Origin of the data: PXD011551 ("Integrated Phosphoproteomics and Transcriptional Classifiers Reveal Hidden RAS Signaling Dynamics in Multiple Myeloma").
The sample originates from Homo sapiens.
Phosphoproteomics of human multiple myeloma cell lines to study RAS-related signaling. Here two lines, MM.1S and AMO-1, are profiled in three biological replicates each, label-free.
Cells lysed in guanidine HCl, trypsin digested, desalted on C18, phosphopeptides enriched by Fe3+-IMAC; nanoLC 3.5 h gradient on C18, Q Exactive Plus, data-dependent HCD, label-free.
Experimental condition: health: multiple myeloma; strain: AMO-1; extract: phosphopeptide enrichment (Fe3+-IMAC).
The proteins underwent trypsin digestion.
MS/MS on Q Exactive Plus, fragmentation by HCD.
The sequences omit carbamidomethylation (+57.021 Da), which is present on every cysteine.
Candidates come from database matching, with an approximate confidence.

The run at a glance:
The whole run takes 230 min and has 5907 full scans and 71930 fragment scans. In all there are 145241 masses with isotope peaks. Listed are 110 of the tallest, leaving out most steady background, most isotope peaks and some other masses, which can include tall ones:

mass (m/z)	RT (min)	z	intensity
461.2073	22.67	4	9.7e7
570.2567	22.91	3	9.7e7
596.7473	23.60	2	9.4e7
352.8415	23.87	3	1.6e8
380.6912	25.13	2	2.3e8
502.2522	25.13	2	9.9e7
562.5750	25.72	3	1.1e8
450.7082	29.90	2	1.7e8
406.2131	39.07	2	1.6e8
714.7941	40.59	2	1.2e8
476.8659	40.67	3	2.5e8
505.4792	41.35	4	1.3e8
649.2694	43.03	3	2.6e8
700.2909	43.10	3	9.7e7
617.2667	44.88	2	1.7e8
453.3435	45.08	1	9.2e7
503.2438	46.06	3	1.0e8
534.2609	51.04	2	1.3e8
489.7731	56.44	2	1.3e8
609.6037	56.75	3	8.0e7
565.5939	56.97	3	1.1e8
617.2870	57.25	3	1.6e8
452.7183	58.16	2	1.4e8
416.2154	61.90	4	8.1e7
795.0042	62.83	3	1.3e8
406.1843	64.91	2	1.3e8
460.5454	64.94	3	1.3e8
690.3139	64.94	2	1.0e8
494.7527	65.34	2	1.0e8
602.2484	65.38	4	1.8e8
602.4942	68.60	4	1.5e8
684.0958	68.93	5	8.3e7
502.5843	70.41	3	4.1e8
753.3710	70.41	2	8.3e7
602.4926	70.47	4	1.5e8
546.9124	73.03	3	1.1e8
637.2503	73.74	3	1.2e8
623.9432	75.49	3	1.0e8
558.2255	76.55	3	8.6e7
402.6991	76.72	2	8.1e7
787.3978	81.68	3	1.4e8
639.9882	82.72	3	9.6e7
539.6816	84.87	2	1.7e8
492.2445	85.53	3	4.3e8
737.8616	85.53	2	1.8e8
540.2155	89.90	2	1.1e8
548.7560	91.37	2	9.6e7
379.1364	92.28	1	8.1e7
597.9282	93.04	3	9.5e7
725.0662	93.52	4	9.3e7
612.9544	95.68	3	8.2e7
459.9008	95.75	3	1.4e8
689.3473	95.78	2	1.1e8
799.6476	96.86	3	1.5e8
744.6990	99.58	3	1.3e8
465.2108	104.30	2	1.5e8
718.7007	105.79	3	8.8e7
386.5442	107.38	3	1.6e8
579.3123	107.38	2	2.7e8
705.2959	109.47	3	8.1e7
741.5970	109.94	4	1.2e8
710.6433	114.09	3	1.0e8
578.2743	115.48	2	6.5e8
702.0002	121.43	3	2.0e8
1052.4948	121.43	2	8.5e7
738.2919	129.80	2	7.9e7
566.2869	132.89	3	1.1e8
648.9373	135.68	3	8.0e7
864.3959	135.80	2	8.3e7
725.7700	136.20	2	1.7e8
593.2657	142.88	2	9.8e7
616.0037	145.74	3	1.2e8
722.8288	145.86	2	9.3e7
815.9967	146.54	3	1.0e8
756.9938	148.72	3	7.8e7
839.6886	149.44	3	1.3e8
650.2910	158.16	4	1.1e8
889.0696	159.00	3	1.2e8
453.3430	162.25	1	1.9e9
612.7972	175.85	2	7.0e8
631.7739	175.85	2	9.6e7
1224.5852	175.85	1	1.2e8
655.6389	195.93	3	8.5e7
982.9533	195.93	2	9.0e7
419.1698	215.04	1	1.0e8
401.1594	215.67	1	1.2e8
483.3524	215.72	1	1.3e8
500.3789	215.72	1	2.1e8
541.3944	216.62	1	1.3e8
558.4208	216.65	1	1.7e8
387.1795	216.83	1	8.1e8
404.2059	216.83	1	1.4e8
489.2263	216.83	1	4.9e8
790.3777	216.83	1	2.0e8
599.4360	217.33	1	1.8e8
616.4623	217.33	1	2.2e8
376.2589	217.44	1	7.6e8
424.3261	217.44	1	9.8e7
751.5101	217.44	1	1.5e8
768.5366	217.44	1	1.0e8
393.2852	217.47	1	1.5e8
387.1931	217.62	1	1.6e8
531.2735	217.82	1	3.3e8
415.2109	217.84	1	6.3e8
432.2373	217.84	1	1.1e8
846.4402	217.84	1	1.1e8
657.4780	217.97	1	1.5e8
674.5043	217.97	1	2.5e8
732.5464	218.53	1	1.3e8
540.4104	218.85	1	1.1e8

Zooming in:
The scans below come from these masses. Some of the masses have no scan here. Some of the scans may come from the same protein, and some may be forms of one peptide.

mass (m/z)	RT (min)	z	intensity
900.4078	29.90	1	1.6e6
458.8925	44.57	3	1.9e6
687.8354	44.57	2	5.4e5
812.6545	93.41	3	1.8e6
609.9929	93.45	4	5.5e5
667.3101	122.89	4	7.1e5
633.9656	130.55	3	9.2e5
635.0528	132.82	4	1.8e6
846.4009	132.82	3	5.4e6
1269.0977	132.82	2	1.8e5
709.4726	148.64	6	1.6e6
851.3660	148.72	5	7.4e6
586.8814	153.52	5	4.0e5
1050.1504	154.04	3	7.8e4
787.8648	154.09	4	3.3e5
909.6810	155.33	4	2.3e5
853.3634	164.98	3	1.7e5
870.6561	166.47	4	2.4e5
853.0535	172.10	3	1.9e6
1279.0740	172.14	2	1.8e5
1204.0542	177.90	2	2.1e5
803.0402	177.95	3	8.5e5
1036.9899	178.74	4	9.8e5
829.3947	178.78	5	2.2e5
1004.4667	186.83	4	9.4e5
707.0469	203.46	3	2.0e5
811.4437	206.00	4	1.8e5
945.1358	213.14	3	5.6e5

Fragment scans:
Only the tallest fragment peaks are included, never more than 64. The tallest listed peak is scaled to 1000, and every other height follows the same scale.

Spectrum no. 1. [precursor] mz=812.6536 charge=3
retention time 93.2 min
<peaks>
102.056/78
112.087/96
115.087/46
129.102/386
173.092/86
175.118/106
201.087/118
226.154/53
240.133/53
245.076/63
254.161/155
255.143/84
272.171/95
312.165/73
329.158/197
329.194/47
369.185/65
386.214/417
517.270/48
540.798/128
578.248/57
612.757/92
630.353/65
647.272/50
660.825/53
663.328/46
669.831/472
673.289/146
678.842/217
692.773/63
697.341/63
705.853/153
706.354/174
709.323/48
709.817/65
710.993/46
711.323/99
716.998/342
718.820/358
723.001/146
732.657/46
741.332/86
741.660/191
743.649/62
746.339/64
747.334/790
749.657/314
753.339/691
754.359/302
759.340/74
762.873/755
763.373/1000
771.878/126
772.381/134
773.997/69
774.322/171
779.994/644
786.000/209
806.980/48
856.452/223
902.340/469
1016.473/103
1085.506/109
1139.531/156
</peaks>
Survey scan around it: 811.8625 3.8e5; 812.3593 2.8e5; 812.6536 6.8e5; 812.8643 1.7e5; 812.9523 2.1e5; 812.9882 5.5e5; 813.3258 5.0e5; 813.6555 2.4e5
Top candidate: RGDSQECS[Phospho]PRS[Phospho]CPELTSGPR [99%]
Protein: Chromatin assembly factor 1 subunit A (CHAF1A, Q13111)
Assignments: 102.056 is immonium E, 112.087 is immonium R-NH3, 175.118 is y1, 254.161 is y2-H2O, 255.143 is y2-NH3, 272.171 is y2, 312.165 is y3-NH3, 329.158 is b3, 329.194 is y3, 517.270 is y5, 578.248 is b10-H3PO4(2+), 630.353 is y6, 669.831 is y12-H3PO4(2+), 673.289 is b6, 709.817 is y12-H2O(2+), 718.820 is y12(2+), 753.339 is y13-H3PO4(2+), 779.994 is parent-H3PO4(3+), 806.980 is parent-NH3(3+), 856.452 is y8, 902.340 is b8-H3PO4, 1016.473 is y9, 1085.506 is y10-H3PO4

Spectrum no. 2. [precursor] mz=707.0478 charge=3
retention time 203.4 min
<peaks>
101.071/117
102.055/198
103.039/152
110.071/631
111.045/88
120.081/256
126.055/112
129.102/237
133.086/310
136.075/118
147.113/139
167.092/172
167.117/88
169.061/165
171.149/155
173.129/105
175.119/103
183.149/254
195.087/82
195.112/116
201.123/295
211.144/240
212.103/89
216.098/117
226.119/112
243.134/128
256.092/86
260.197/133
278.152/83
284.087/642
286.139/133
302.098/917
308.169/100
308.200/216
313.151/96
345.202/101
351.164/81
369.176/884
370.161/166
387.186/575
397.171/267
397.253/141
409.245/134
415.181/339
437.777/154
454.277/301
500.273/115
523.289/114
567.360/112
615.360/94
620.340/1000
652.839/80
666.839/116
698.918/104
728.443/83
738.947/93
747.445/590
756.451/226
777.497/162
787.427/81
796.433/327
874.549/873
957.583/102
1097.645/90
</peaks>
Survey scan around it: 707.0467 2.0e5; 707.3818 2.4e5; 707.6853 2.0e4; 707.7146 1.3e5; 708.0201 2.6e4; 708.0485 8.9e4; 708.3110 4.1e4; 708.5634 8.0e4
Top candidate: EGDIIPPLTGAT[Phospho]PPLIGHLK [75%]; EGDIIPPLT[Phospho]GATPPLIGHLK [25%]
Same sequence; the site is what is uncertain.
Protein: TP53-binding protein 1 (TP53BP1, Q12888)
Assignments (best match): 102.055 is a1, 110.071 is immonium H, 129.102 is y1-H2O, 147.113 is y1, 167.092 is int(GH-CO), 167.117 is int(PP-CO), 169.061 is b2-H2O, 183.149 is int(IP-CO), 195.087 is int(GH), 195.112 is int(PP), 211.144 is int(IP), 260.197 is y2, 284.087 is b3-H2O, 286.139 is int(GDI), 302.098 is b3, 308.169 is int(IGH), 387.186 is a4, 397.171 is b4-H2O, 397.253 is y3, 409.245 is int(PPLT), 415.181 is b4, 437.777 is y8(2+), 454.277 is y4, 567.360 is y5, 615.360 is int(PPLIGH), 698.918 is y14-H3PO4(2+), 747.445 is y15-H3PO4(2+), 777.497 is y7, 787.427 is y15-H2O(2+), 796.433 is y15(2+), 874.549 is y8, 957.583 is y9-H3PO4

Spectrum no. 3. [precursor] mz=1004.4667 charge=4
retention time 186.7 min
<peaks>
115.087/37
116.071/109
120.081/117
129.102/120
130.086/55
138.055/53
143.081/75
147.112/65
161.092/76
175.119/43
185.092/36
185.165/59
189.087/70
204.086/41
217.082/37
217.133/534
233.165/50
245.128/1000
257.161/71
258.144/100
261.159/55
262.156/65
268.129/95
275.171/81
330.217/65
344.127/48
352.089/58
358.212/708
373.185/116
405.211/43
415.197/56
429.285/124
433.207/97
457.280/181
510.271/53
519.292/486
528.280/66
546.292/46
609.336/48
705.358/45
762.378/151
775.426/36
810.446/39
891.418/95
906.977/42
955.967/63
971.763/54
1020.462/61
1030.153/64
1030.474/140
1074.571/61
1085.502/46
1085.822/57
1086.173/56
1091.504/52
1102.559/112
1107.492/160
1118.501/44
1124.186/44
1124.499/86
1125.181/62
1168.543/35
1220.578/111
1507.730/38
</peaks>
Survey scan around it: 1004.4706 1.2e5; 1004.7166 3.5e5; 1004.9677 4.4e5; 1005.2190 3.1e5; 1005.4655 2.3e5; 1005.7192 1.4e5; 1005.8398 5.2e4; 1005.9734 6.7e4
Top candidate: STPFIVPSS[Phospho]PTEQEGRQDKPMDTSVLSEEGGEPFQK [50%]; STPFIVPS[Phospho]SPTEQEGRQDKPMDTSVLSEEGGEPFQK [20%]; STPFIVPSSPT[Phospho]EQEGRQDKPMDTSVLSEEGGEPFQK [5%]; STPFIVPSSPTEQEGRQDKPMDTS[Phospho]VLSEEGGEPFQK [5%]; other [20%]
Same sequence; the site is what is uncertain.
Protein: TP53-binding protein 1 (TP53BP1, Q12888)
Assignments (best match): 120.081 is immonium F, 129.102 is y1-H2O, 130.086 is y1-NH3, 147.112 is y1, 161.092 is a2, 189.087 is b2, 257.161 is y2-H2O, 258.144 is a3, 268.129 is b3-H2O, 275.171 is y2, 344.127 is int(PMD), 352.089 is int(PSS[Phospho]), 358.212 is int(PFI), 373.185 is int(PFQ), 405.211 is y3-NH3, 415.197 is b4-H2O, 433.207 is b4, 457.280 is int(PFIV), 519.292 is y4, 528.280 is b5-H2O, 546.292 is b5, 705.358 is y6, 762.378 is y7, 891.418 is y8, 1020.462 is y9, 1107.492 is y10, 1220.578 is y11, 1507.730 is y14

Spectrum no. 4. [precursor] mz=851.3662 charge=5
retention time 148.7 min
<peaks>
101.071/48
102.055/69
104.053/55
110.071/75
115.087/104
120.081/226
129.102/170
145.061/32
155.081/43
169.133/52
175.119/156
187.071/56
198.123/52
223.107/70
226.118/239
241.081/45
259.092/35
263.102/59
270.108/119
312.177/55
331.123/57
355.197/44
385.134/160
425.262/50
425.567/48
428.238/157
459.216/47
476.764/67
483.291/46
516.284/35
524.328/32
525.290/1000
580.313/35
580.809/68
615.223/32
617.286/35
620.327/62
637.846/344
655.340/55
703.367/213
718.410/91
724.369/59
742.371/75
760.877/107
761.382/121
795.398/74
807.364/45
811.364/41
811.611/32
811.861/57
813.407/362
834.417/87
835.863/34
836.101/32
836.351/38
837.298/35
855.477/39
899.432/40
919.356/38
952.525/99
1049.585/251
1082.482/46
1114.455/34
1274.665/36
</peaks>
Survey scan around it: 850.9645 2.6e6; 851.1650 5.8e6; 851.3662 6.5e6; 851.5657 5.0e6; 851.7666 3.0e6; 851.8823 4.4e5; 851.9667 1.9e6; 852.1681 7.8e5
Top candidate: GSGEKPVSAPGDDTES[Phospho]LHS[Phospho]QGEEEFDMPQPPHGHVLHR picked at isotope +2 [50%]; GSGEKPVSAPGDDT[Phospho]ESLHS[Phospho]QGEEEFDMPQPPHGHVLHR picked at isotope +2 [30%]; GSGEKPVSAPGDDT[Phospho]ES[Phospho]LHSQGEEEFDMPQPPHGHVLHR picked at isotope +2 [20%]
Same sequence; the site is what is uncertain.
Protein: TP53-binding protein 1 (TP53BP1, Q12888)
Assignments (best match): 101.071 is immonium Q, 102.055 is immonium E, 104.053 is immonium M, 110.071 is immonium H, 120.081 is immonium F, 145.061 is b2, 155.081 is int(PG), 175.119 is y1, 187.071 is int(GE), 198.123 is int(PQ-CO), 226.118 is int(PQ), 241.081 is int(EE-H2O), 259.092 is int(EE), 263.102 is int(FD), 270.108 is int(PGD), 312.177 is y2, 331.123 is b4, 355.197 is int(EKP), 385.134 is int(PGDD), 425.262 is y3, 425.567 is y11(3+), 428.238 is y7(2+), 459.216 is b5, 476.764 is y8(2+), 524.328 is y4, 525.290 is y9(2+), 580.809 is y10-NH3(2+), 615.223 is int(PGDDTE), 637.846 is y11(2+), 655.340 is b7, 703.367 is y12(2+), 718.410 is y6, 724.369 is b8-H2O, 742.371 is b8, 760.877 is y13(2+), 761.382 is y13(2+) M+1, 795.398 is b9-H2O, 813.407 is b9, 834.417 is y14(2+), 855.477 is y7, 952.525 is y8, 1049.585 is y9, 1114.455 is y28(3+)

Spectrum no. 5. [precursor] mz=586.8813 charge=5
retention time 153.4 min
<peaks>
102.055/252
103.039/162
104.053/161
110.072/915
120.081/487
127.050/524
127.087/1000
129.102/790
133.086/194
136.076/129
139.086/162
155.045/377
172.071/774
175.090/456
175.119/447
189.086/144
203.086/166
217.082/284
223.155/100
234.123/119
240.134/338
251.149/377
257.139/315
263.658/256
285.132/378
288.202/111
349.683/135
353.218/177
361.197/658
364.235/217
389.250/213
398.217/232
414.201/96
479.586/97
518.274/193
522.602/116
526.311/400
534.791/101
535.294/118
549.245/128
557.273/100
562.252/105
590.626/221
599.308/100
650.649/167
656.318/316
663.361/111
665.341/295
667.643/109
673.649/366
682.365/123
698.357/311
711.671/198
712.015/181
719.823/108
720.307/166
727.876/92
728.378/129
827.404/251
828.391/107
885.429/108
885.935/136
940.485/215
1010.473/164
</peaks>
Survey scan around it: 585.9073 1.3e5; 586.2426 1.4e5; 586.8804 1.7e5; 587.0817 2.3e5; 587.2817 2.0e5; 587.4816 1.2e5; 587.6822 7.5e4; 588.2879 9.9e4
Top candidate: GNLLHFPSS[Phospho]QGEEEKEKLEGDHTIR [55%]; GNLLHFPS[Phospho]SQGEEEKEKLEGDHTIR [45%]
Same sequence; the site is what is uncertain.
Protein: TP53-binding protein 1 (TP53BP1, Q12888)
Assignments (best match): 102.055 is immonium E, 110.072 is immonium H, 120.081 is immonium F, 155.045 is b2-NH3, 172.071 is b2, 175.119 is y1, 263.658 is y4(2+), 288.202 is y2, 349.683 is y6(2+), 364.235 is int(LLH), 389.250 is y3, 398.217 is int(LHF), 414.201 is y7(2+), 518.274 is b5-NH3, 526.311 is y4, 534.791 is y9(2+), 535.294 is b5, 590.626 is y15(3+), 599.308 is y10(2+), 663.361 is y11(2+), 665.341 is b6-NH3, 682.365 is b6, 698.357 is y6, 727.876 is y12(2+), 728.378 is y12(2+) M+1, 827.404 is y7, 885.429 is y15(2+), 885.935 is y15(2+) M+1, 940.485 is y8

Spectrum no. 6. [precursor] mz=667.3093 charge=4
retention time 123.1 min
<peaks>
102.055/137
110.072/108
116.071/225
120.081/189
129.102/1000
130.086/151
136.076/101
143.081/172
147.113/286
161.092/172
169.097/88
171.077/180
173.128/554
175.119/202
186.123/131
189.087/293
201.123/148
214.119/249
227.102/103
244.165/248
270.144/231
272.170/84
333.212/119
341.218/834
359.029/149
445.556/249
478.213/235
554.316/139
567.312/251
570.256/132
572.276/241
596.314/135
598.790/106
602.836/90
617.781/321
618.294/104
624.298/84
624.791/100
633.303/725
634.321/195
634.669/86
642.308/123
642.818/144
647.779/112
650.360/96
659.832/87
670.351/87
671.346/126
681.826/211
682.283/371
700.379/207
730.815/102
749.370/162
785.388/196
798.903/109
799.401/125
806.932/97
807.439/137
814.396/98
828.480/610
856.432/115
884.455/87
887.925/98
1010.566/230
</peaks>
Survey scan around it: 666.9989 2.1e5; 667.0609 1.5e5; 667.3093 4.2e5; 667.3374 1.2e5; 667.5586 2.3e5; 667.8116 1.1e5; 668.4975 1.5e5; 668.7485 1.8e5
Top candidate: unknown

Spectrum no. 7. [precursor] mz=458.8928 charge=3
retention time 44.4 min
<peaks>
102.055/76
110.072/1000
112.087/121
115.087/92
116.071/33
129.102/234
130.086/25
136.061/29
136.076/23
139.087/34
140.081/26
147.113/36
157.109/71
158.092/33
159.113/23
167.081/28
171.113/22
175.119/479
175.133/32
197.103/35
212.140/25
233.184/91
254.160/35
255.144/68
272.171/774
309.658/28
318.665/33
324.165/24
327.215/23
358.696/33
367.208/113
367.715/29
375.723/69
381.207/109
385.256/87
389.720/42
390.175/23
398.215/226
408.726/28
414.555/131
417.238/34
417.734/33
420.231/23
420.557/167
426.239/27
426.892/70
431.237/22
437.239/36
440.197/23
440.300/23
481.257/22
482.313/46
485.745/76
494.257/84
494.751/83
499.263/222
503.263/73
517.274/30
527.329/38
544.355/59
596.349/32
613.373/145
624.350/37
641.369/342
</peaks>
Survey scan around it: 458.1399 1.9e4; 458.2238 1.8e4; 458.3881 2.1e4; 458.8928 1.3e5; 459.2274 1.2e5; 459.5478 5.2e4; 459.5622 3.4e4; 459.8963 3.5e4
Top candidate: RGLLSNHTGS[Phospho]PR [95%]
Protein: Chromatin assembly factor 1 subunit A (CHAF1A, Q13111)
Assignments: 110.072 is immonium H, 112.087 is immonium R-NH3, 157.109 is y1-H2O, 158.092 is y1-NH3, 171.113 is int(GL), 175.119 is y1, 197.103 is b2-NH3, 212.140 is b4-NH3(2+), 254.160 is y2-H2O, 255.144 is y2-NH3, 272.171 is y2, 318.665 is y6-H3PO4(2+), 327.215 is b3, 381.207 is b7-NH3(2+), 389.720 is b7(2+), 398.215 is y4-H3PO4, 426.239 is parent-H3PO4(3+), 431.237 is b8-H2O(2+), 440.300 is b4, 499.263 is y5-H3PO4, 503.263 is b10-H3PO4(2+), 527.329 is b5, 613.373 is a6, 624.350 is b6-NH3, 641.369 is b6

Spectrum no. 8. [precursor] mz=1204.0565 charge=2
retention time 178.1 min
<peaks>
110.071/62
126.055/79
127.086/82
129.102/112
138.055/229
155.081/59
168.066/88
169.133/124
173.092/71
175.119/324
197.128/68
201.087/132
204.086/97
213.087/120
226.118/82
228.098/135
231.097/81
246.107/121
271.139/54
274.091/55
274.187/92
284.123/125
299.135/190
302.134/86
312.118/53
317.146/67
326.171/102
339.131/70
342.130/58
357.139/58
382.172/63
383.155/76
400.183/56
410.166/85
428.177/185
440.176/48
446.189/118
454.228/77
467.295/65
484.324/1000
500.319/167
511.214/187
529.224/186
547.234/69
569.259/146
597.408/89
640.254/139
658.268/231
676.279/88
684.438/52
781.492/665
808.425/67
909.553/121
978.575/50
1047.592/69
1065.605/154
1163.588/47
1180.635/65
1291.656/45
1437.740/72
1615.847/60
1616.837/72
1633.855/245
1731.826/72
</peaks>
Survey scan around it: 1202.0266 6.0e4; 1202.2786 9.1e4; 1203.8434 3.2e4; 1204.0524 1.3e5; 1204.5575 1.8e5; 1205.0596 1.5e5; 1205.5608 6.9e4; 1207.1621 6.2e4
Top candidate: SGTAETEPVEQDSS[Phospho]QPSLPLVR [85%]; SGTAETEPVEQDS[Phospho]SQPSLPLVR [10%]
Same sequence; the site is what is uncertain.
Protein: TP53-binding protein 1 (TP53BP1, Q12888)
Assignments (best match): 155.081 is int(TA-H2O), 169.133 is int(PV-CO), 173.092 is int(TA), 175.119 is y1, 197.128 is int(PV), 201.087 is int(AE), 213.087 is int(ET-H2O), 226.118 is int(QP), 228.098 is b3-H2O, 231.097 is int(ET), 246.107 is b3, 274.187 is y2, 284.123 is int(TAE-H2O), 299.135 is b4-H2O, 302.134 is int(TAE), 317.146 is b4, 326.171 is int(EPV), 428.177 is b5-H2O, 446.189 is b5, 454.228 is int(PVEQ), 467.295 is y4-NH3, 484.324 is y4, 529.224 is b6-H2O, 547.234 is b6, 569.259 is int(PVEQD), 597.408 is y5, 658.268 is b7-H2O, 676.279 is b7, 684.438 is y6, 781.492 is y7, 909.553 is y8, 978.575 is y9-H3PO4, 1065.605 is y10-H3PO4, 1163.588 is y10, 1180.635 is y11-H3PO4, 1437.740 is y13-H3PO4, 1633.855 is y15-H3PO4, 1731.826 is y15

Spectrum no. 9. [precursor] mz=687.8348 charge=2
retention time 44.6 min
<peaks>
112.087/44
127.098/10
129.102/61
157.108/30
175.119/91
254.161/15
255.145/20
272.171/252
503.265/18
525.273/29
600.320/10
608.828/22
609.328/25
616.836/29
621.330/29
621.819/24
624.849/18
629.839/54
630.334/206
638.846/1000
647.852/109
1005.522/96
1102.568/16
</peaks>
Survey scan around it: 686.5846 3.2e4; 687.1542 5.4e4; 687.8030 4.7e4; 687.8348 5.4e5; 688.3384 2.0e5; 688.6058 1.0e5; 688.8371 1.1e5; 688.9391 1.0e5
Top candidate: RGLLSNHTGS[Phospho]PR [55%]; other [45%]
Protein: Chromatin assembly factor 1 subunit A (CHAF1A, Q13111), if the peptide is right
Assignments: 112.087 is immonium R-NH3, 157.108 is y1-H2O, 175.119 is y1, 254.161 is y2-H2O, 255.145 is y2-NH3, 272.171 is y2, 503.265 is b10-H3PO4(2+), 638.846 is parent-H3PO4(2+), 1005.522 is b10-H3PO4, 1102.568 is b11-H3PO4

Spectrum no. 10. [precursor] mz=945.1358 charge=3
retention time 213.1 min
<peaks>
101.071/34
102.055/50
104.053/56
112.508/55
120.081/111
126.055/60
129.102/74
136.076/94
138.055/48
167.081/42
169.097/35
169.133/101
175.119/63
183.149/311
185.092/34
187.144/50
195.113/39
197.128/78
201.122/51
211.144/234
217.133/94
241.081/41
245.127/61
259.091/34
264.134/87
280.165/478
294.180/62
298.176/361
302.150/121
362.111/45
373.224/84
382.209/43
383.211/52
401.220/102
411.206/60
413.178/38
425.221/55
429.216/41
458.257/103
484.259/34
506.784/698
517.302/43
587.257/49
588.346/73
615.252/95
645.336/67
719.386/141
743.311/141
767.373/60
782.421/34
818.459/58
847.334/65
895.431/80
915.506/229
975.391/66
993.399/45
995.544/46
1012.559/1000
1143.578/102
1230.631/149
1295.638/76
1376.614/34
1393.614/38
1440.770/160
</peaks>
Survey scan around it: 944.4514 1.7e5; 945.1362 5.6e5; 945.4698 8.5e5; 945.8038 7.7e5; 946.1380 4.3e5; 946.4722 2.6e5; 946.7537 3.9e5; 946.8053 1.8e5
Top candidate: YSPPS[Phospho]PGVQPFGVPLSMPPVMAAALSR [50%]; YS[Phospho]PPSPGVQPFGVPLSMPPVMAAALSR [35%]
Same sequence; the site is what is uncertain.
Protein: Krueppel-like factor 3 (KLF3, P57682)
Assignments (best match): 101.071 is immonium Q, 104.053 is immonium M, 120.081 is immonium F, 136.076 is immonium Y, 167.081 is int(SP-H2O), 169.133 is int(VP-CO), 175.119 is y1, 183.149 is int(PL-CO), 185.092 is int(SP), 195.113 is int(PP), 197.128 is int(VP), 201.122 is int(LS), 211.144 is int(PL), 245.127 is y2-NH3, 280.165 is int(PLS-H2O), 294.180 is int(PPV), 298.176 is int(PLS), 302.150 is int(PFG), 362.111 is int(PPS[Phospho]), 382.209 is int(PGVQ), 401.220 is y8-NH3(2+), 425.221 is int(MPPV), 429.216 is int(PLSM), 458.257 is y9(2+), 506.784 is y10(2+), 588.346 is y6, 615.252 is int(PPS[Phospho]PGV), 719.386 is y7, 767.373 is b8-H3PO4, 818.459 is y8, 847.334 is b8-H2O, 895.431 is b9-H3PO4, 915.506 is y9, 975.391 is b9-H2O, 993.399 is b9, 1012.559 is y10, 1230.631 is y12, 1295.638 is b13-H3PO4, 1393.614 is b13, 1440.770 is y14

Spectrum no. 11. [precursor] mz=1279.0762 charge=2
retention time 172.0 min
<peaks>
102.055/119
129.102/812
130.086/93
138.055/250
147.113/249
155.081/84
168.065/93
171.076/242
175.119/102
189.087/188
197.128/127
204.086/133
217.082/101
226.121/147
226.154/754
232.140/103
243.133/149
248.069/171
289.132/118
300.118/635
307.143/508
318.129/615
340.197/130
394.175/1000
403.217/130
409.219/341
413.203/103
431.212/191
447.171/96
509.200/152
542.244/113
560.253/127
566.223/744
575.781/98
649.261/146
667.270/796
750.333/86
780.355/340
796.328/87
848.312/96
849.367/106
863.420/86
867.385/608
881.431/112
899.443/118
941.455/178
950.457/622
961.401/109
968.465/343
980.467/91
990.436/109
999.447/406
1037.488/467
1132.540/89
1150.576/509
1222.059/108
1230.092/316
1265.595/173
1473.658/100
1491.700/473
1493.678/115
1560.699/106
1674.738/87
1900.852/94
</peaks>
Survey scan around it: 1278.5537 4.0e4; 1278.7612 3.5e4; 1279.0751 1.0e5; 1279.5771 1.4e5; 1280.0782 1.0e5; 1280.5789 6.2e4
Top candidate: TSEIEPKNS[Phospho]PEDLGLSLTGDSCK [99%]
Protein: TP53-binding protein 1 (TP53BP1, Q12888)
Assignments: 102.055 is immonium E, 129.102 is y1-H2O, 130.086 is y1-NH3, 147.113 is y1, 171.076 is b2-H2O, 189.087 is b2, 217.082 is int(SE), 226.154 is int(PK), 243.133 is int(EI), 248.069 is int(SC), 289.132 is y2-H2O, 300.118 is b3-H2O, 307.143 is y2, 318.129 is b3, 340.197 is int(PKN), 394.175 is y3, 403.217 is a4, 413.203 is b4-H2O, 431.212 is b4, 509.200 is y4, 542.244 is b5-H2O, 560.253 is b5, 566.223 is y5, 649.261 is y6-H2O, 667.270 is y6, 780.355 is y7, 867.385 is y8, 881.431 is b8-H2O, 899.443 is b8, 950.457 is y18-H3PO4(2+), 968.465 is b9-H3PO4, 980.467 is y9, 990.436 is y18-H2O(2+), 999.447 is y18(2+), 1037.488 is y10, 1150.576 is y11, 1230.092 is parent-H3PO4(2+), 1265.595 is y12, 1491.700 is y14

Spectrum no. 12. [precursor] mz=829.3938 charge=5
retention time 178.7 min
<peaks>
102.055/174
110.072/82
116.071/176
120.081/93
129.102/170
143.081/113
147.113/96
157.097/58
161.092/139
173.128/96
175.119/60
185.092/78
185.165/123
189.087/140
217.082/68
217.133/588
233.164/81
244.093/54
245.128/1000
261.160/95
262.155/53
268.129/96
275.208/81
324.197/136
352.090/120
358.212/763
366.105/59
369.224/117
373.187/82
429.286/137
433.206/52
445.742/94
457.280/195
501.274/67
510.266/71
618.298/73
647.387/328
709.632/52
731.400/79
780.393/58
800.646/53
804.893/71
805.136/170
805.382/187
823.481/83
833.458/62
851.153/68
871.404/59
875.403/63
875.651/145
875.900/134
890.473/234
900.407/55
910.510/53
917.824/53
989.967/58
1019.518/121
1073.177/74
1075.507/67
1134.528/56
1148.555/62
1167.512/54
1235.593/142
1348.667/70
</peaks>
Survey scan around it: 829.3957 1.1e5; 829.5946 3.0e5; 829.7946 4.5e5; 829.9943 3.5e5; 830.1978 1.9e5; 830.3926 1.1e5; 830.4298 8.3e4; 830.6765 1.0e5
Top candidate: STPFIVPSS[Phospho]PTEQEGRQDKPMDTSVLSEEGGEPFQKK [55%]; STPFIVPS[Phospho]SPTEQEGRQDKPMDTSVLSEEGGEPFQKK [20%]; STPFIVPSSPT[Phospho]EQEGRQDKPMDTSVLSEEGGEPFQKK [5%]; other [20%]
Same sequence; the site is what is uncertain.
Protein: TP53-binding protein 1 (TP53BP1, Q12888)
Assignments (best match): 102.055 is immonium E, 120.081 is immonium F, 129.102 is y1-H2O, 147.113 is y1, 161.092 is a2, 189.087 is b2, 244.093 is int(EGG), 268.129 is b3-H2O, 275.208 is y2, 324.197 is y5(2+), 352.090 is int(PSS[Phospho]), 358.212 is int(PFI), 366.105 is int(S[Phospho]PT), 373.187 is int(PFQ), 433.206 is b4, 445.742 is y8(2+), 457.280 is int(PFIV), 510.266 is y9(2+), 618.298 is y11(2+), 647.387 is y5, 833.458 is y7, 890.473 is y8, 989.967 is y18(2+), 1019.518 is y9, 1134.528 is y30(3+), 1148.555 is y10, 1235.593 is y11, 1348.667 is y12

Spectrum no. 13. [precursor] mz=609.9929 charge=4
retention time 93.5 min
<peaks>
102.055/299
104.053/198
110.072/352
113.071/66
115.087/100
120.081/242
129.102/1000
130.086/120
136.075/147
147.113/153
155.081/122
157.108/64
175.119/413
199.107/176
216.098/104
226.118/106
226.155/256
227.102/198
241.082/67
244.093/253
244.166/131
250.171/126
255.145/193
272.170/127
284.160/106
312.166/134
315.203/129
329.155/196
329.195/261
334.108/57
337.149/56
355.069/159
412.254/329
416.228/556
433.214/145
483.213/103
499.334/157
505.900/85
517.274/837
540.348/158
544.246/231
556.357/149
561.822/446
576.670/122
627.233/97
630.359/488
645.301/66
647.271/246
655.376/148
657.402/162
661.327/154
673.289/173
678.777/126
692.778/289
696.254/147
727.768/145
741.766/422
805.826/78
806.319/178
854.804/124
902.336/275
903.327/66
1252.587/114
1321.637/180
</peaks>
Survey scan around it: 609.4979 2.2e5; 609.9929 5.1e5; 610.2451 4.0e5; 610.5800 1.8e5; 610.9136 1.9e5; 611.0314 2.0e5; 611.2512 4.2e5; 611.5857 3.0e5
Top candidate: RGDSQECS[Phospho]PRS[Phospho]CPELTSGPR picked at isotope +1 [99%]
Protein: Chromatin assembly factor 1 subunit A (CHAF1A, Q13111)
Assignments: 102.055 is immonium E, 157.108 is y1-H2O, 175.119 is y1, 255.145 is y2-NH3, 272.170 is y2, 312.166 is y3-NH3, 329.155 is b3, 329.195 is y3, 337.149 is b6(2+), 416.228 is y4, 517.274 is y5, 544.246 is b5, 627.233 is b10(2+), 630.359 is y6, 673.289 is b6, 741.766 is b12-H3PO4(2+), 854.804 is b14-H3PO4(2+), 902.336 is b8-H3PO4

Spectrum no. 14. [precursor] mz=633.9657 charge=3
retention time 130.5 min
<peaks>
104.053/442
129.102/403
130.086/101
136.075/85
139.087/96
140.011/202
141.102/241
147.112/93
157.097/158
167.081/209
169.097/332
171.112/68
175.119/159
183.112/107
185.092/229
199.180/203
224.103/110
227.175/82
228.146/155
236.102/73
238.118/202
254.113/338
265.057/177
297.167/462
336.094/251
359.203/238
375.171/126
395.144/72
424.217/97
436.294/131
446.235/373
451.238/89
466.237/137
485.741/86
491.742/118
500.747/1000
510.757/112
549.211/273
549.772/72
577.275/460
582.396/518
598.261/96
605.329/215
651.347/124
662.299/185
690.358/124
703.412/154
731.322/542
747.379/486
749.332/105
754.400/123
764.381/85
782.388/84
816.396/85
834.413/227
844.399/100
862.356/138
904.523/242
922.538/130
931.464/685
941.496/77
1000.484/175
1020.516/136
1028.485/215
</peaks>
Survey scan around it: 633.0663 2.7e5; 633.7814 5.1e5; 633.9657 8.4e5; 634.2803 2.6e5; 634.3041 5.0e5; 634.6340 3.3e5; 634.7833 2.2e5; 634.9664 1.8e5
Top candidate: RAS[Phospho]PGLSMPSSS[Phospho]PPIKK [70%]; RAS[Phospho]PGLSMPSS[Phospho]SPPIKK [20%]; RAS[Phospho]PGLSMPS[Phospho]SSPPIKK [10%]
Same sequence; the site is what is uncertain.
Protein: Krueppel-like factor 3 (KLF3, P57682)
Assignments (best match): 104.053 is immonium M, 129.102 is y1-H2O, 130.086 is y1-NH3, 147.112 is y1, 228.146 is b2, 297.167 is b3-H3PO4, 336.094 is int(AS[Phospho]P), 375.171 is b7(2+), 395.144 is b3, 436.294 is int(PPIK), 451.238 is b5-H3PO4, 510.757 is y9(2+), 549.211 is b5, 582.396 is y5, 651.347 is b7-H3PO4, 662.299 is b6, 731.322 is b7-H2O, 749.332 is b7, 782.388 is b8-H3PO4, 862.356 is b8-H2O, 922.538 is y9-H3PO4, 1020.516 is y9

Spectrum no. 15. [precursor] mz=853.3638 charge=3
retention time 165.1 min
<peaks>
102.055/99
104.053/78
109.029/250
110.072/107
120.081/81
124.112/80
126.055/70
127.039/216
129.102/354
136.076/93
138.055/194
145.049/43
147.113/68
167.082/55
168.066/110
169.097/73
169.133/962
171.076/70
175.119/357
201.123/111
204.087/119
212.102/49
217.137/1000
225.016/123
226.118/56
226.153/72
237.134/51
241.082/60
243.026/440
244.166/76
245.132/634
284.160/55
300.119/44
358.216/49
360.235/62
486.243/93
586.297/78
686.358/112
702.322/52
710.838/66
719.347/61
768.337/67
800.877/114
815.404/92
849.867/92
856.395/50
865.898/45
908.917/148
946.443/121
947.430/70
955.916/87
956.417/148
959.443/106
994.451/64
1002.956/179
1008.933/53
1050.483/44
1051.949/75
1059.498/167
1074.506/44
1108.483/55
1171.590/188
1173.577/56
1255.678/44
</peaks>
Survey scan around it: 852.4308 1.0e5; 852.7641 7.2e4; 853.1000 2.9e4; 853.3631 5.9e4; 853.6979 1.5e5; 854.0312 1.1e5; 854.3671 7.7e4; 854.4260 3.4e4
Top candidate: LMLSTSEYS[Phospho]QS[Phospho]PKMESLSSHR [95%]
Protein: TP53-binding protein 1 (TP53BP1, Q12888)
Assignments: 102.055 is immonium E, 104.053 is immonium M, 110.072 is immonium H, 136.076 is immonium Y, 175.119 is y1, 217.137 is a2, 245.132 is b2, 358.216 is b3, 486.243 is y4, 586.297 is y10(2+), 686.358 is y6, 768.337 is y13-H3PO4(2+), 815.404 is y7, 849.867 is y14-H3PO4(2+), 946.443 is y8, 994.451 is b9-H3PO4, 1051.949 is y18-H3PO4(2+), 1108.483 is y19-H3PO4(2+), 1171.590 is y10

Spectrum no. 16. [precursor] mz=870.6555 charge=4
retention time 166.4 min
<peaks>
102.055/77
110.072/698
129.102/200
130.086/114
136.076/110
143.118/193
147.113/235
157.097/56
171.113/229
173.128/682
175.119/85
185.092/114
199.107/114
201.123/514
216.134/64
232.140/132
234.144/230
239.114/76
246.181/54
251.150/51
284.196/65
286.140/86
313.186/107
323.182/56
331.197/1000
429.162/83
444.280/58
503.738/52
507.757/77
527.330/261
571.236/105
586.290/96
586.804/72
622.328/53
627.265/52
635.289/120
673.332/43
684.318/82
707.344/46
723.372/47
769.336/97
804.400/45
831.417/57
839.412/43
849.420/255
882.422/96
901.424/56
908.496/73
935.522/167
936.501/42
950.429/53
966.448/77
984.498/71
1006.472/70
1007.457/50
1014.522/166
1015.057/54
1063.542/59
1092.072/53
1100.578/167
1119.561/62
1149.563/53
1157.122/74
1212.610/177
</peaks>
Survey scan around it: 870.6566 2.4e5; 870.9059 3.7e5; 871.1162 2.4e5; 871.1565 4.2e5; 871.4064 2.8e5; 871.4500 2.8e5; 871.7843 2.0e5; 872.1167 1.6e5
Top candidate: GLLSNHTGS[Phospho]PRS[Phospho]PSTTYLHTPTPSEDAAIPSK [70%]; other [30%]
Protein: Chromatin assembly factor 1 subunit A (CHAF1A, Q13111), if the peptide is right
Assignments: 102.055 is immonium E, 110.072 is immonium H, 129.102 is y1-H2O, 130.086 is y1-NH3, 136.076 is immonium Y, 143.118 is a2, 147.113 is y1, 157.097 is y3-H2O(2+), 171.113 is b2, 173.128 is int(LS-CO), 185.092 is int(PS), 199.107 is int(TP), 201.123 is int(LS), 216.134 is y2-H2O, 234.144 is y2, 239.114 is int(HT), 251.150 is int(LH), 284.196 is b3, 286.140 is int(PST), 313.186 is y3-H2O, 331.197 is y3, 429.162 is int(PSED), 444.280 is y4, 507.757 is y10(2+), 571.236 is int(PSEDAA), 622.328 is b6, 627.265 is int(PTPSED), 635.289 is b12-H3PO4(2+), 723.372 is b7, 849.420 is b9-H3PO4, 966.448 is b18-H3PO4(2+), 1212.610 is y12

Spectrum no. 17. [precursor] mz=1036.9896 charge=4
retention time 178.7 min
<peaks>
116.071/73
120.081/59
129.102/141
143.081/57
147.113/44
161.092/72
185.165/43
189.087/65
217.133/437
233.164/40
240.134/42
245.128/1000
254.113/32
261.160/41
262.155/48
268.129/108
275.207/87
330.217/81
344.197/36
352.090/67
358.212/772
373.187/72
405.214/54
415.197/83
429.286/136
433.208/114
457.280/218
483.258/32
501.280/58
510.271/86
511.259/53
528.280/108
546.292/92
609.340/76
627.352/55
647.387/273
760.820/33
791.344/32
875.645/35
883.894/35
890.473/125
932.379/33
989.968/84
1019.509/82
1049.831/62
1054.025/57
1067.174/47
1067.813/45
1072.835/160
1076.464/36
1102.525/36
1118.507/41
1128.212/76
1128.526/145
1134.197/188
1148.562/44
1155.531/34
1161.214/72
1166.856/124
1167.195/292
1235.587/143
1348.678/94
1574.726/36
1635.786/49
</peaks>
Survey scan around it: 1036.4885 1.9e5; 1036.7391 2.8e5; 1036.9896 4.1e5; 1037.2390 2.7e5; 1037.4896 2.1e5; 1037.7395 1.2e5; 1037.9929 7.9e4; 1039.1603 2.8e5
Top candidate: STPFIVPSS[Phospho]PTEQEGRQDKPMDTSVLSEEGGEPFQKK picked at isotope +2 [65%]; STPFIVPS[Phospho]SPTEQEGRQDKPMDTSVLSEEGGEPFQKK picked at isotope +2 [15%]; STPFIVPSSPT[Phospho]EQEGRQDKPMDTSVLSEEGGEPFQKK picked at isotope +2 [5%]
Same sequence; the site is what is uncertain.
Protein: TP53-binding protein 1 (TP53BP1, Q12888)
Assignments (best match): 120.081 is immonium F, 129.102 is y1-H2O, 147.113 is y1, 161.092 is a2, 189.087 is b2, 268.129 is b3-H2O, 275.207 is y2, 352.090 is int(PSS[Phospho]), 358.212 is int(PFI), 373.187 is int(PFQ), 405.214 is a4, 415.197 is b4-H2O, 433.208 is b4, 457.280 is int(PFIV), 483.258 is y13(3+), 501.280 is int(PFQK), 510.271 is y9(2+), 528.280 is b5-H2O, 546.292 is b5, 627.352 is b6-H2O, 647.387 is y5, 890.473 is y8, 989.968 is y18(2+), 1019.509 is y9, 1049.831 is y28(3+), 1054.025 is y19(2+), 1102.525 is y20-H2O(2+), 1148.562 is y10, 1166.856 is y31(3+), 1167.195 is y31(3+) M+1, 1235.587 is y11, 1348.678 is y12

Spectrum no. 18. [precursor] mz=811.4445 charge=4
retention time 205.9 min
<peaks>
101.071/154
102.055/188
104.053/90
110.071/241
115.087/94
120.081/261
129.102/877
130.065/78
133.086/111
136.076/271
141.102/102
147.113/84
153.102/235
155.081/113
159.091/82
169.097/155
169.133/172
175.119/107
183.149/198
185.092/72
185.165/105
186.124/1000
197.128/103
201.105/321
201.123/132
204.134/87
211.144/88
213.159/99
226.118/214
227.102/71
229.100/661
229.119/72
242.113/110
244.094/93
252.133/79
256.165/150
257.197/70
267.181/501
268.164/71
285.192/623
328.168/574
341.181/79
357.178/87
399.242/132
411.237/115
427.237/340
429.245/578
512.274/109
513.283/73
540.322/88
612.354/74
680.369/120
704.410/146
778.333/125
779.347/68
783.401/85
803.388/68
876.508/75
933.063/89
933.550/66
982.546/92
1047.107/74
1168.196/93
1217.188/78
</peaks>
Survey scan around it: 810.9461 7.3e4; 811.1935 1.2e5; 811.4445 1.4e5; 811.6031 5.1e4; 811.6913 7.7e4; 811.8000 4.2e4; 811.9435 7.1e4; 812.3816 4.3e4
Top candidate: GKVPMVVLQDILAVRPPQIKS[Phospho]LPAT[Phospho]PQGK picked at isotope +2 [85%]; other [15%]
Protein: Chromatin assembly factor 1 subunit A (CHAF1A, Q13111)
Assignments: 101.071 is immonium Q, 104.053 is immonium M, 129.102 is y1-H2O, 147.113 is y1, 169.097 is b2-NH3, 186.124 is b2, 204.134 is y2, 257.197 is a3, 267.181 is b3-H2O, 268.164 is b3-NH3, 285.192 is b3, 328.168 is int(VPM), 357.178 is int(LQD), 411.237 is y4-H2O, 427.237 is int(VPMV), 429.245 is y4, 513.283 is b5, 540.322 is int(PMVVL), 612.354 is b6, 680.369 is y7-H3PO4

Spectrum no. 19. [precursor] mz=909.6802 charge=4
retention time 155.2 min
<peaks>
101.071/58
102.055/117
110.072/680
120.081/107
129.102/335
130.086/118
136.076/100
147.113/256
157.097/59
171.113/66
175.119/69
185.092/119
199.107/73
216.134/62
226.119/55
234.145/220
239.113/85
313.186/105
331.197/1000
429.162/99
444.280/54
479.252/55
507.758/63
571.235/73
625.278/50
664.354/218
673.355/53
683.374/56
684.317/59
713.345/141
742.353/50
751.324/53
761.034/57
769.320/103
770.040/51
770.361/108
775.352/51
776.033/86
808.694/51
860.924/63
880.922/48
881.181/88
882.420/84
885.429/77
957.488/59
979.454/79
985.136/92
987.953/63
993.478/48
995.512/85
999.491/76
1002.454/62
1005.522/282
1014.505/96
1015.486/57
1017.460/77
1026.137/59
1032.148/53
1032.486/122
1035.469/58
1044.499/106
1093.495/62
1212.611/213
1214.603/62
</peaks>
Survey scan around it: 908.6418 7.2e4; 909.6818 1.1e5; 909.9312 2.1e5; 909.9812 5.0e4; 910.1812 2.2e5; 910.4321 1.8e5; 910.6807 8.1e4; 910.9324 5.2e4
Top candidate: RGLLSNHTGS[Phospho]PRS[Phospho]PSTTYLHTPTPSEDAAIPSK [25%]; RGLLSNHTGS[Phospho]PRSPS[Phospho]TTYLHTPTPSEDAAIPSK [15%]; RGLLSNHTGS[Phospho]PRSPST[Phospho]TYLHTPTPSEDAAIPSK [10%]; RGLLS[Phospho]NHTGSPRS[Phospho]PSTTYLHTPTPSEDAAIPSK [5%]; other [45%]
Same sequence; the site is what is uncertain.
Protein: Chromatin assembly factor 1 subunit A (CHAF1A, Q13111), if the peptide is right
Assignments (best match): 102.055 is immonium E, 110.072 is immonium H, 129.102 is y1-H2O, 130.086 is y1-NH3, 136.076 is immonium Y, 147.113 is y1, 157.097 is y3-H2O(2+), 171.113 is int(GL), 185.092 is int(PS), 199.107 is int(TP), 216.134 is y2-H2O, 234.145 is y2, 239.113 is int(HT), 313.186 is y3-H2O, 331.197 is y3, 429.162 is int(PSED), 444.280 is y4, 479.252 is int(TTYL), 507.758 is y10(2+), 571.235 is int(PSEDAA), 683.374 is y7-H2O, 713.345 is b13-H3PO4(2+), 808.694 is b21(3+), 987.953 is b18-H3PO4(2+), 999.491 is y19-H2O(2+), 1005.522 is b10-H3PO4, 1014.505 is y10, 1017.460 is b27(3+), 1044.499 is b19-H3PO4(2+), 1093.495 is b19(2+), 1212.611 is y12

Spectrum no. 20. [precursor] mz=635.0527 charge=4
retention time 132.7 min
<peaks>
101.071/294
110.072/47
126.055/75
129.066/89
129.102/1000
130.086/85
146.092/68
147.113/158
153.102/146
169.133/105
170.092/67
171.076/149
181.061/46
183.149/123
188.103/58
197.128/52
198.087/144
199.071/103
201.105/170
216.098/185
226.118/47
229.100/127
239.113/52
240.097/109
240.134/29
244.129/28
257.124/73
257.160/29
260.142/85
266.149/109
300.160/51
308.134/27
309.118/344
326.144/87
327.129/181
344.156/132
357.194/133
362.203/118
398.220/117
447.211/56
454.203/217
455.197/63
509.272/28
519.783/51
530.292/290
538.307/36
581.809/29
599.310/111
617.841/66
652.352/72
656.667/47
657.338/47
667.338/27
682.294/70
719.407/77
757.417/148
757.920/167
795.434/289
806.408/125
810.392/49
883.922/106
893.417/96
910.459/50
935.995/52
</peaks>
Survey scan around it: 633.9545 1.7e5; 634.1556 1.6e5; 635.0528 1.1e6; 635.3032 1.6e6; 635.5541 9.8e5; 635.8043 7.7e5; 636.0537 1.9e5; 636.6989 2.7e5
Top candidate: QSQQPMKPIS[Phospho]PVKDPVS[Phospho]PASQK [99%]
Protein: TP53-binding protein 1 (TP53BP1, Q12888)
Assignments: 101.071 is a1, 129.102 is y1-H2O, 130.086 is y1-NH3, 147.113 is y1, 169.133 is int(PV-CO), 188.103 is a2, 197.128 is int(PV), 198.087 is b2-H2O, 199.071 is b2-NH3, 201.105 is int(PM-CO), 216.098 is b2, 226.118 is int(QP), 229.100 is int(PM), 244.129 is int(KD), 257.124 is int(QQ), 257.160 is y2-H2O, 260.142 is int(MK), 300.160 is y6-H3PO4(2+), 326.144 is b3-H2O, 327.129 is b3-NH3, 344.156 is b3, 357.194 is int(PMK), 362.203 is y3, 398.220 is y8-H3PO4(2+), 447.211 is y8(2+), 454.203 is b4-H2O, 530.292 is y5, 599.310 is y6-H3PO4, 617.841 is y12-H3PO4(2+), 682.294 is b6-H2O, 795.434 is y8-H3PO4, 806.408 is y15-H3PO4(2+), 810.392 is b7-H2O, 893.417 is y8, 910.459 is y9-H3PO4

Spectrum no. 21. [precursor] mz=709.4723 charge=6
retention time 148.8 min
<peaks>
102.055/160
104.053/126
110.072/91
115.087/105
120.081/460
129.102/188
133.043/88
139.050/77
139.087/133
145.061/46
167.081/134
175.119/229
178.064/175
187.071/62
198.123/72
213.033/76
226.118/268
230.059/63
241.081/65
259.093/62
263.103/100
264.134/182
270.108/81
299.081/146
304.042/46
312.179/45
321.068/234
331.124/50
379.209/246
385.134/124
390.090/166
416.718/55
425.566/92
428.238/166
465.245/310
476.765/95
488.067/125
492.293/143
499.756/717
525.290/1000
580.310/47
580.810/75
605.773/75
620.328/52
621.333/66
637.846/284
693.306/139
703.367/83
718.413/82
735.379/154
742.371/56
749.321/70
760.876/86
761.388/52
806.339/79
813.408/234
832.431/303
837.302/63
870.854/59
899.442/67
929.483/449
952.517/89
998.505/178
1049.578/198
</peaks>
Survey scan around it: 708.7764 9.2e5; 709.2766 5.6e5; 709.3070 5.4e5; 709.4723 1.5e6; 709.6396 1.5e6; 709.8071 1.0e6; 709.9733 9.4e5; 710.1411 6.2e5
Top candidate: GSGEKPVSAPGDDTES[Phospho]LHS[Phospho]QGEEEFDMPQPPHGHVLHR picked at isotope +1 [35%]; GSGEKPVSAPGDDT[Phospho]ESLHS[Phospho]QGEEEFDMPQPPHGHVLHR picked at isotope +1 [30%]; GSGEKPVSAPGDDT[Phospho]ES[Phospho]LHSQGEEEFDMPQPPHGHVLHR picked at isotope +1 [20%]
Same sequence; the site is what is uncertain.
Protein: TP53-binding protein 1 (TP53BP1, Q12888)
Assignments (best match): 102.055 is immonium E, 104.053 is immonium M, 110.072 is immonium H, 120.081 is immonium F, 145.061 is b2, 175.119 is y1, 226.118 is int(APG), 270.108 is int(PGD), 312.179 is y2, 331.124 is b4, 385.134 is int(PGDD), 425.566 is y11(3+), 428.238 is y7(2+), 476.765 is y8(2+), 525.290 is y9(2+), 580.810 is y10-NH3(2+), 637.846 is y11(2+), 703.367 is y12(2+), 718.413 is y6, 742.371 is b8, 760.876 is y13(2+), 813.408 is b9, 952.517 is y8, 1049.578 is y9

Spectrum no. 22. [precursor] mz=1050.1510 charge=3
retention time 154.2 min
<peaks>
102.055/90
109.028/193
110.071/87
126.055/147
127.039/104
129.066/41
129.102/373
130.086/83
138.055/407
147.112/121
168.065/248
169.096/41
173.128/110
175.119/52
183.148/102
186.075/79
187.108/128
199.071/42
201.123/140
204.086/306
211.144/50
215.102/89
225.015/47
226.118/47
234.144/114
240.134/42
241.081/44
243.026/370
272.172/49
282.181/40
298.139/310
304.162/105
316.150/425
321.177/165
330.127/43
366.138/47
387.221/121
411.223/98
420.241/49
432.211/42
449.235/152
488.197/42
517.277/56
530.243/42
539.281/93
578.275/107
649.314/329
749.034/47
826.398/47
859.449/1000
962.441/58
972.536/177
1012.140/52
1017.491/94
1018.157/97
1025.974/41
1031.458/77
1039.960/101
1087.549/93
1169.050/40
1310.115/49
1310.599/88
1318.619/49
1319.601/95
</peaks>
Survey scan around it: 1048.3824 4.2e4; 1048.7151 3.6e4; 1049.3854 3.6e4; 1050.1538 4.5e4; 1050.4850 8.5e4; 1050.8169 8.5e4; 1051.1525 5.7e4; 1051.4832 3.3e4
Top candidate: LSDVDANTAIKHEEQS[Phospho]NEDIPIAEQSSK [98%]
Protein: TP53-binding protein 1 (TP53BP1, Q12888)
Assignments: 102.055 is immonium E, 110.071 is immonium H, 129.102 is y1-H2O, 130.086 is y1-NH3, 147.112 is y1, 173.128 is a2, 183.148 is int(IP-CO), 187.108 is int(DV-CO), 201.123 is b2, 211.144 is int(IP), 215.102 is int(DV), 234.144 is y2, 282.181 is int(PIA), 298.139 is b3-H2O, 316.150 is b3, 321.177 is y3, 330.127 is int(DVD), 411.223 is int(PIAE), 432.211 is y4-NH3, 449.235 is y4, 530.243 is b5, 539.281 is int(PIAEQ), 578.275 is y5, 649.314 is y6, 826.398 is b15(2+), 859.449 is y8, 972.536 is y9, 1017.491 is parent-H3PO4(3+), 1039.960 is b19-H3PO4(2+), 1318.619 is y24-H3PO4(2+)

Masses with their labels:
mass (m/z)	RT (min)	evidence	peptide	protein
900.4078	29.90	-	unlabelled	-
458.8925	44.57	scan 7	RGLLSNHTGS[Phospho]PR	CHAF1A
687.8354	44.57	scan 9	RGLLSNHTGS[Phospho]PR (uncertain)	CHAF1A, if the peptide is right
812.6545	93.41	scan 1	RGDSQECS[Phospho]PRS[Phospho]CPELTSGPR	CHAF1A
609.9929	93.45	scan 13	RGDSQECS[Phospho]PRS[Phospho]CPELTSGPR picked at isotope +1	CHAF1A
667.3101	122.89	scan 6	unlabelled	-
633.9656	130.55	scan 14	RAS[Phospho]PGLSMPSSS[Phospho]PPIKK (site uncertain)	KLF3
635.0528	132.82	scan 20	QSQQPMKPIS[Phospho]PVKDPVS[Phospho]PASQK	TP53BP1
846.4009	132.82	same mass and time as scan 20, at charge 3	QSQQPMKPIS[Phospho]PVKDPVS[Phospho]PASQK	TP53BP1
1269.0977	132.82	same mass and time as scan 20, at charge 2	QSQQPMKPIS[Phospho]PVKDPVS[Phospho]PASQK	TP53BP1
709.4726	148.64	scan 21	GSGEKPVSAPGDDTES[Phospho]LHS[Phospho]QGEEEFDMPQPPHGHVLHR picked at isotope +1 (site uncertain)	TP53BP1
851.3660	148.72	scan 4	GSGEKPVSAPGDDTES[Phospho]LHS[Phospho]QGEEEFDMPQPPHGHVLHR picked at isotope +2 (site uncertain)	TP53BP1
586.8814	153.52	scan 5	GNLLHFPSS[Phospho]QGEEEKEKLEGDHTIR (site uncertain)	TP53BP1
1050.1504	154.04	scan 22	LSDVDANTAIKHEEQS[Phospho]NEDIPIAEQSSK	TP53BP1
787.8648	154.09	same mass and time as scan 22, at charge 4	LSDVDANTAIKHEEQS[Phospho]NEDIPIAEQSSK	TP53BP1
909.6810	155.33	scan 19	RGLLSNHTGS[Phospho]PRS[Phospho]PSTTYLHTPTPSEDAAIPSK (only a guess)	CHAF1A, if the peptide is right
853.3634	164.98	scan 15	LMLSTSEYS[Phospho]QS[Phospho]PKMESLSSHR	TP53BP1
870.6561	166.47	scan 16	GLLSNHTGS[Phospho]PRS[Phospho]PSTTYLHTPTPSEDAAIPSK (uncertain)	CHAF1A, if the peptide is right
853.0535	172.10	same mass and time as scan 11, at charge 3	TSEIEPKNS[Phospho]PEDLGLSLTGDSCK	TP53BP1
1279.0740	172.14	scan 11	TSEIEPKNS[Phospho]PEDLGLSLTGDSCK	TP53BP1
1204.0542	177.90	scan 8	SGTAETEPVEQDSS[Phospho]QPSLPLVR (site uncertain)	TP53BP1
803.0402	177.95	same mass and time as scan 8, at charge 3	SGTAETEPVEQDSS[Phospho]QPSLPLVR (site uncertain)	TP53BP1
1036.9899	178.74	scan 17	STPFIVPSS[Phospho]PTEQEGRQDKPMDTSVLSEEGGEPFQKK picked at isotope +2 (site uncertain)	TP53BP1
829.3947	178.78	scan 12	STPFIVPSS[Phospho]PTEQEGRQDKPMDTSVLSEEGGEPFQKK (site uncertain)	TP53BP1
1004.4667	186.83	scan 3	STPFIVPSS[Phospho]PTEQEGRQDKPMDTSVLSEEGGEPFQK (site uncertain)	TP53BP1
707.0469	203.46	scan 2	EGDIIPPLTGAT[Phospho]PPLIGHLK (site uncertain)	TP53BP1
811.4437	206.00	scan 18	GKVPMVVLQDILAVRPPQIKS[Phospho]LPAT[Phospho]PQGK picked at isotope +2	CHAF1A
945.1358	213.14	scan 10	YSPPS[Phospho]PGVQPFGVPLSMPPVMAAALSR (site uncertain)	KLF3

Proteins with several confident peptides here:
- Scans 1, 7, 13 and 18: 3 peptides of Chromatin assembly factor 1 subunit A (CHAF1A, Q13111). These scans cover residues 196-215, 235-263 and 763-774 of its 956 residues. Scans 9, 16 and 19 may belong here too.
- Scans 2, 3, 4, 5, 8, 11, 12, 15, 17, 20, 21 and 22: 10 peptides of TP53-binding protein 1 (TP53BP1, Q12888). These scans cover residues 207-234, 372-408, 492-535, 818-839, 911-930, 1060-1106 and 1201-1238 of its 1972 residues.
- Scans 10 and 14: 2 peptides of Krueppel-like factor 3 (KLF3, P57682). These scans cover residues 90-133 of its 345 residues.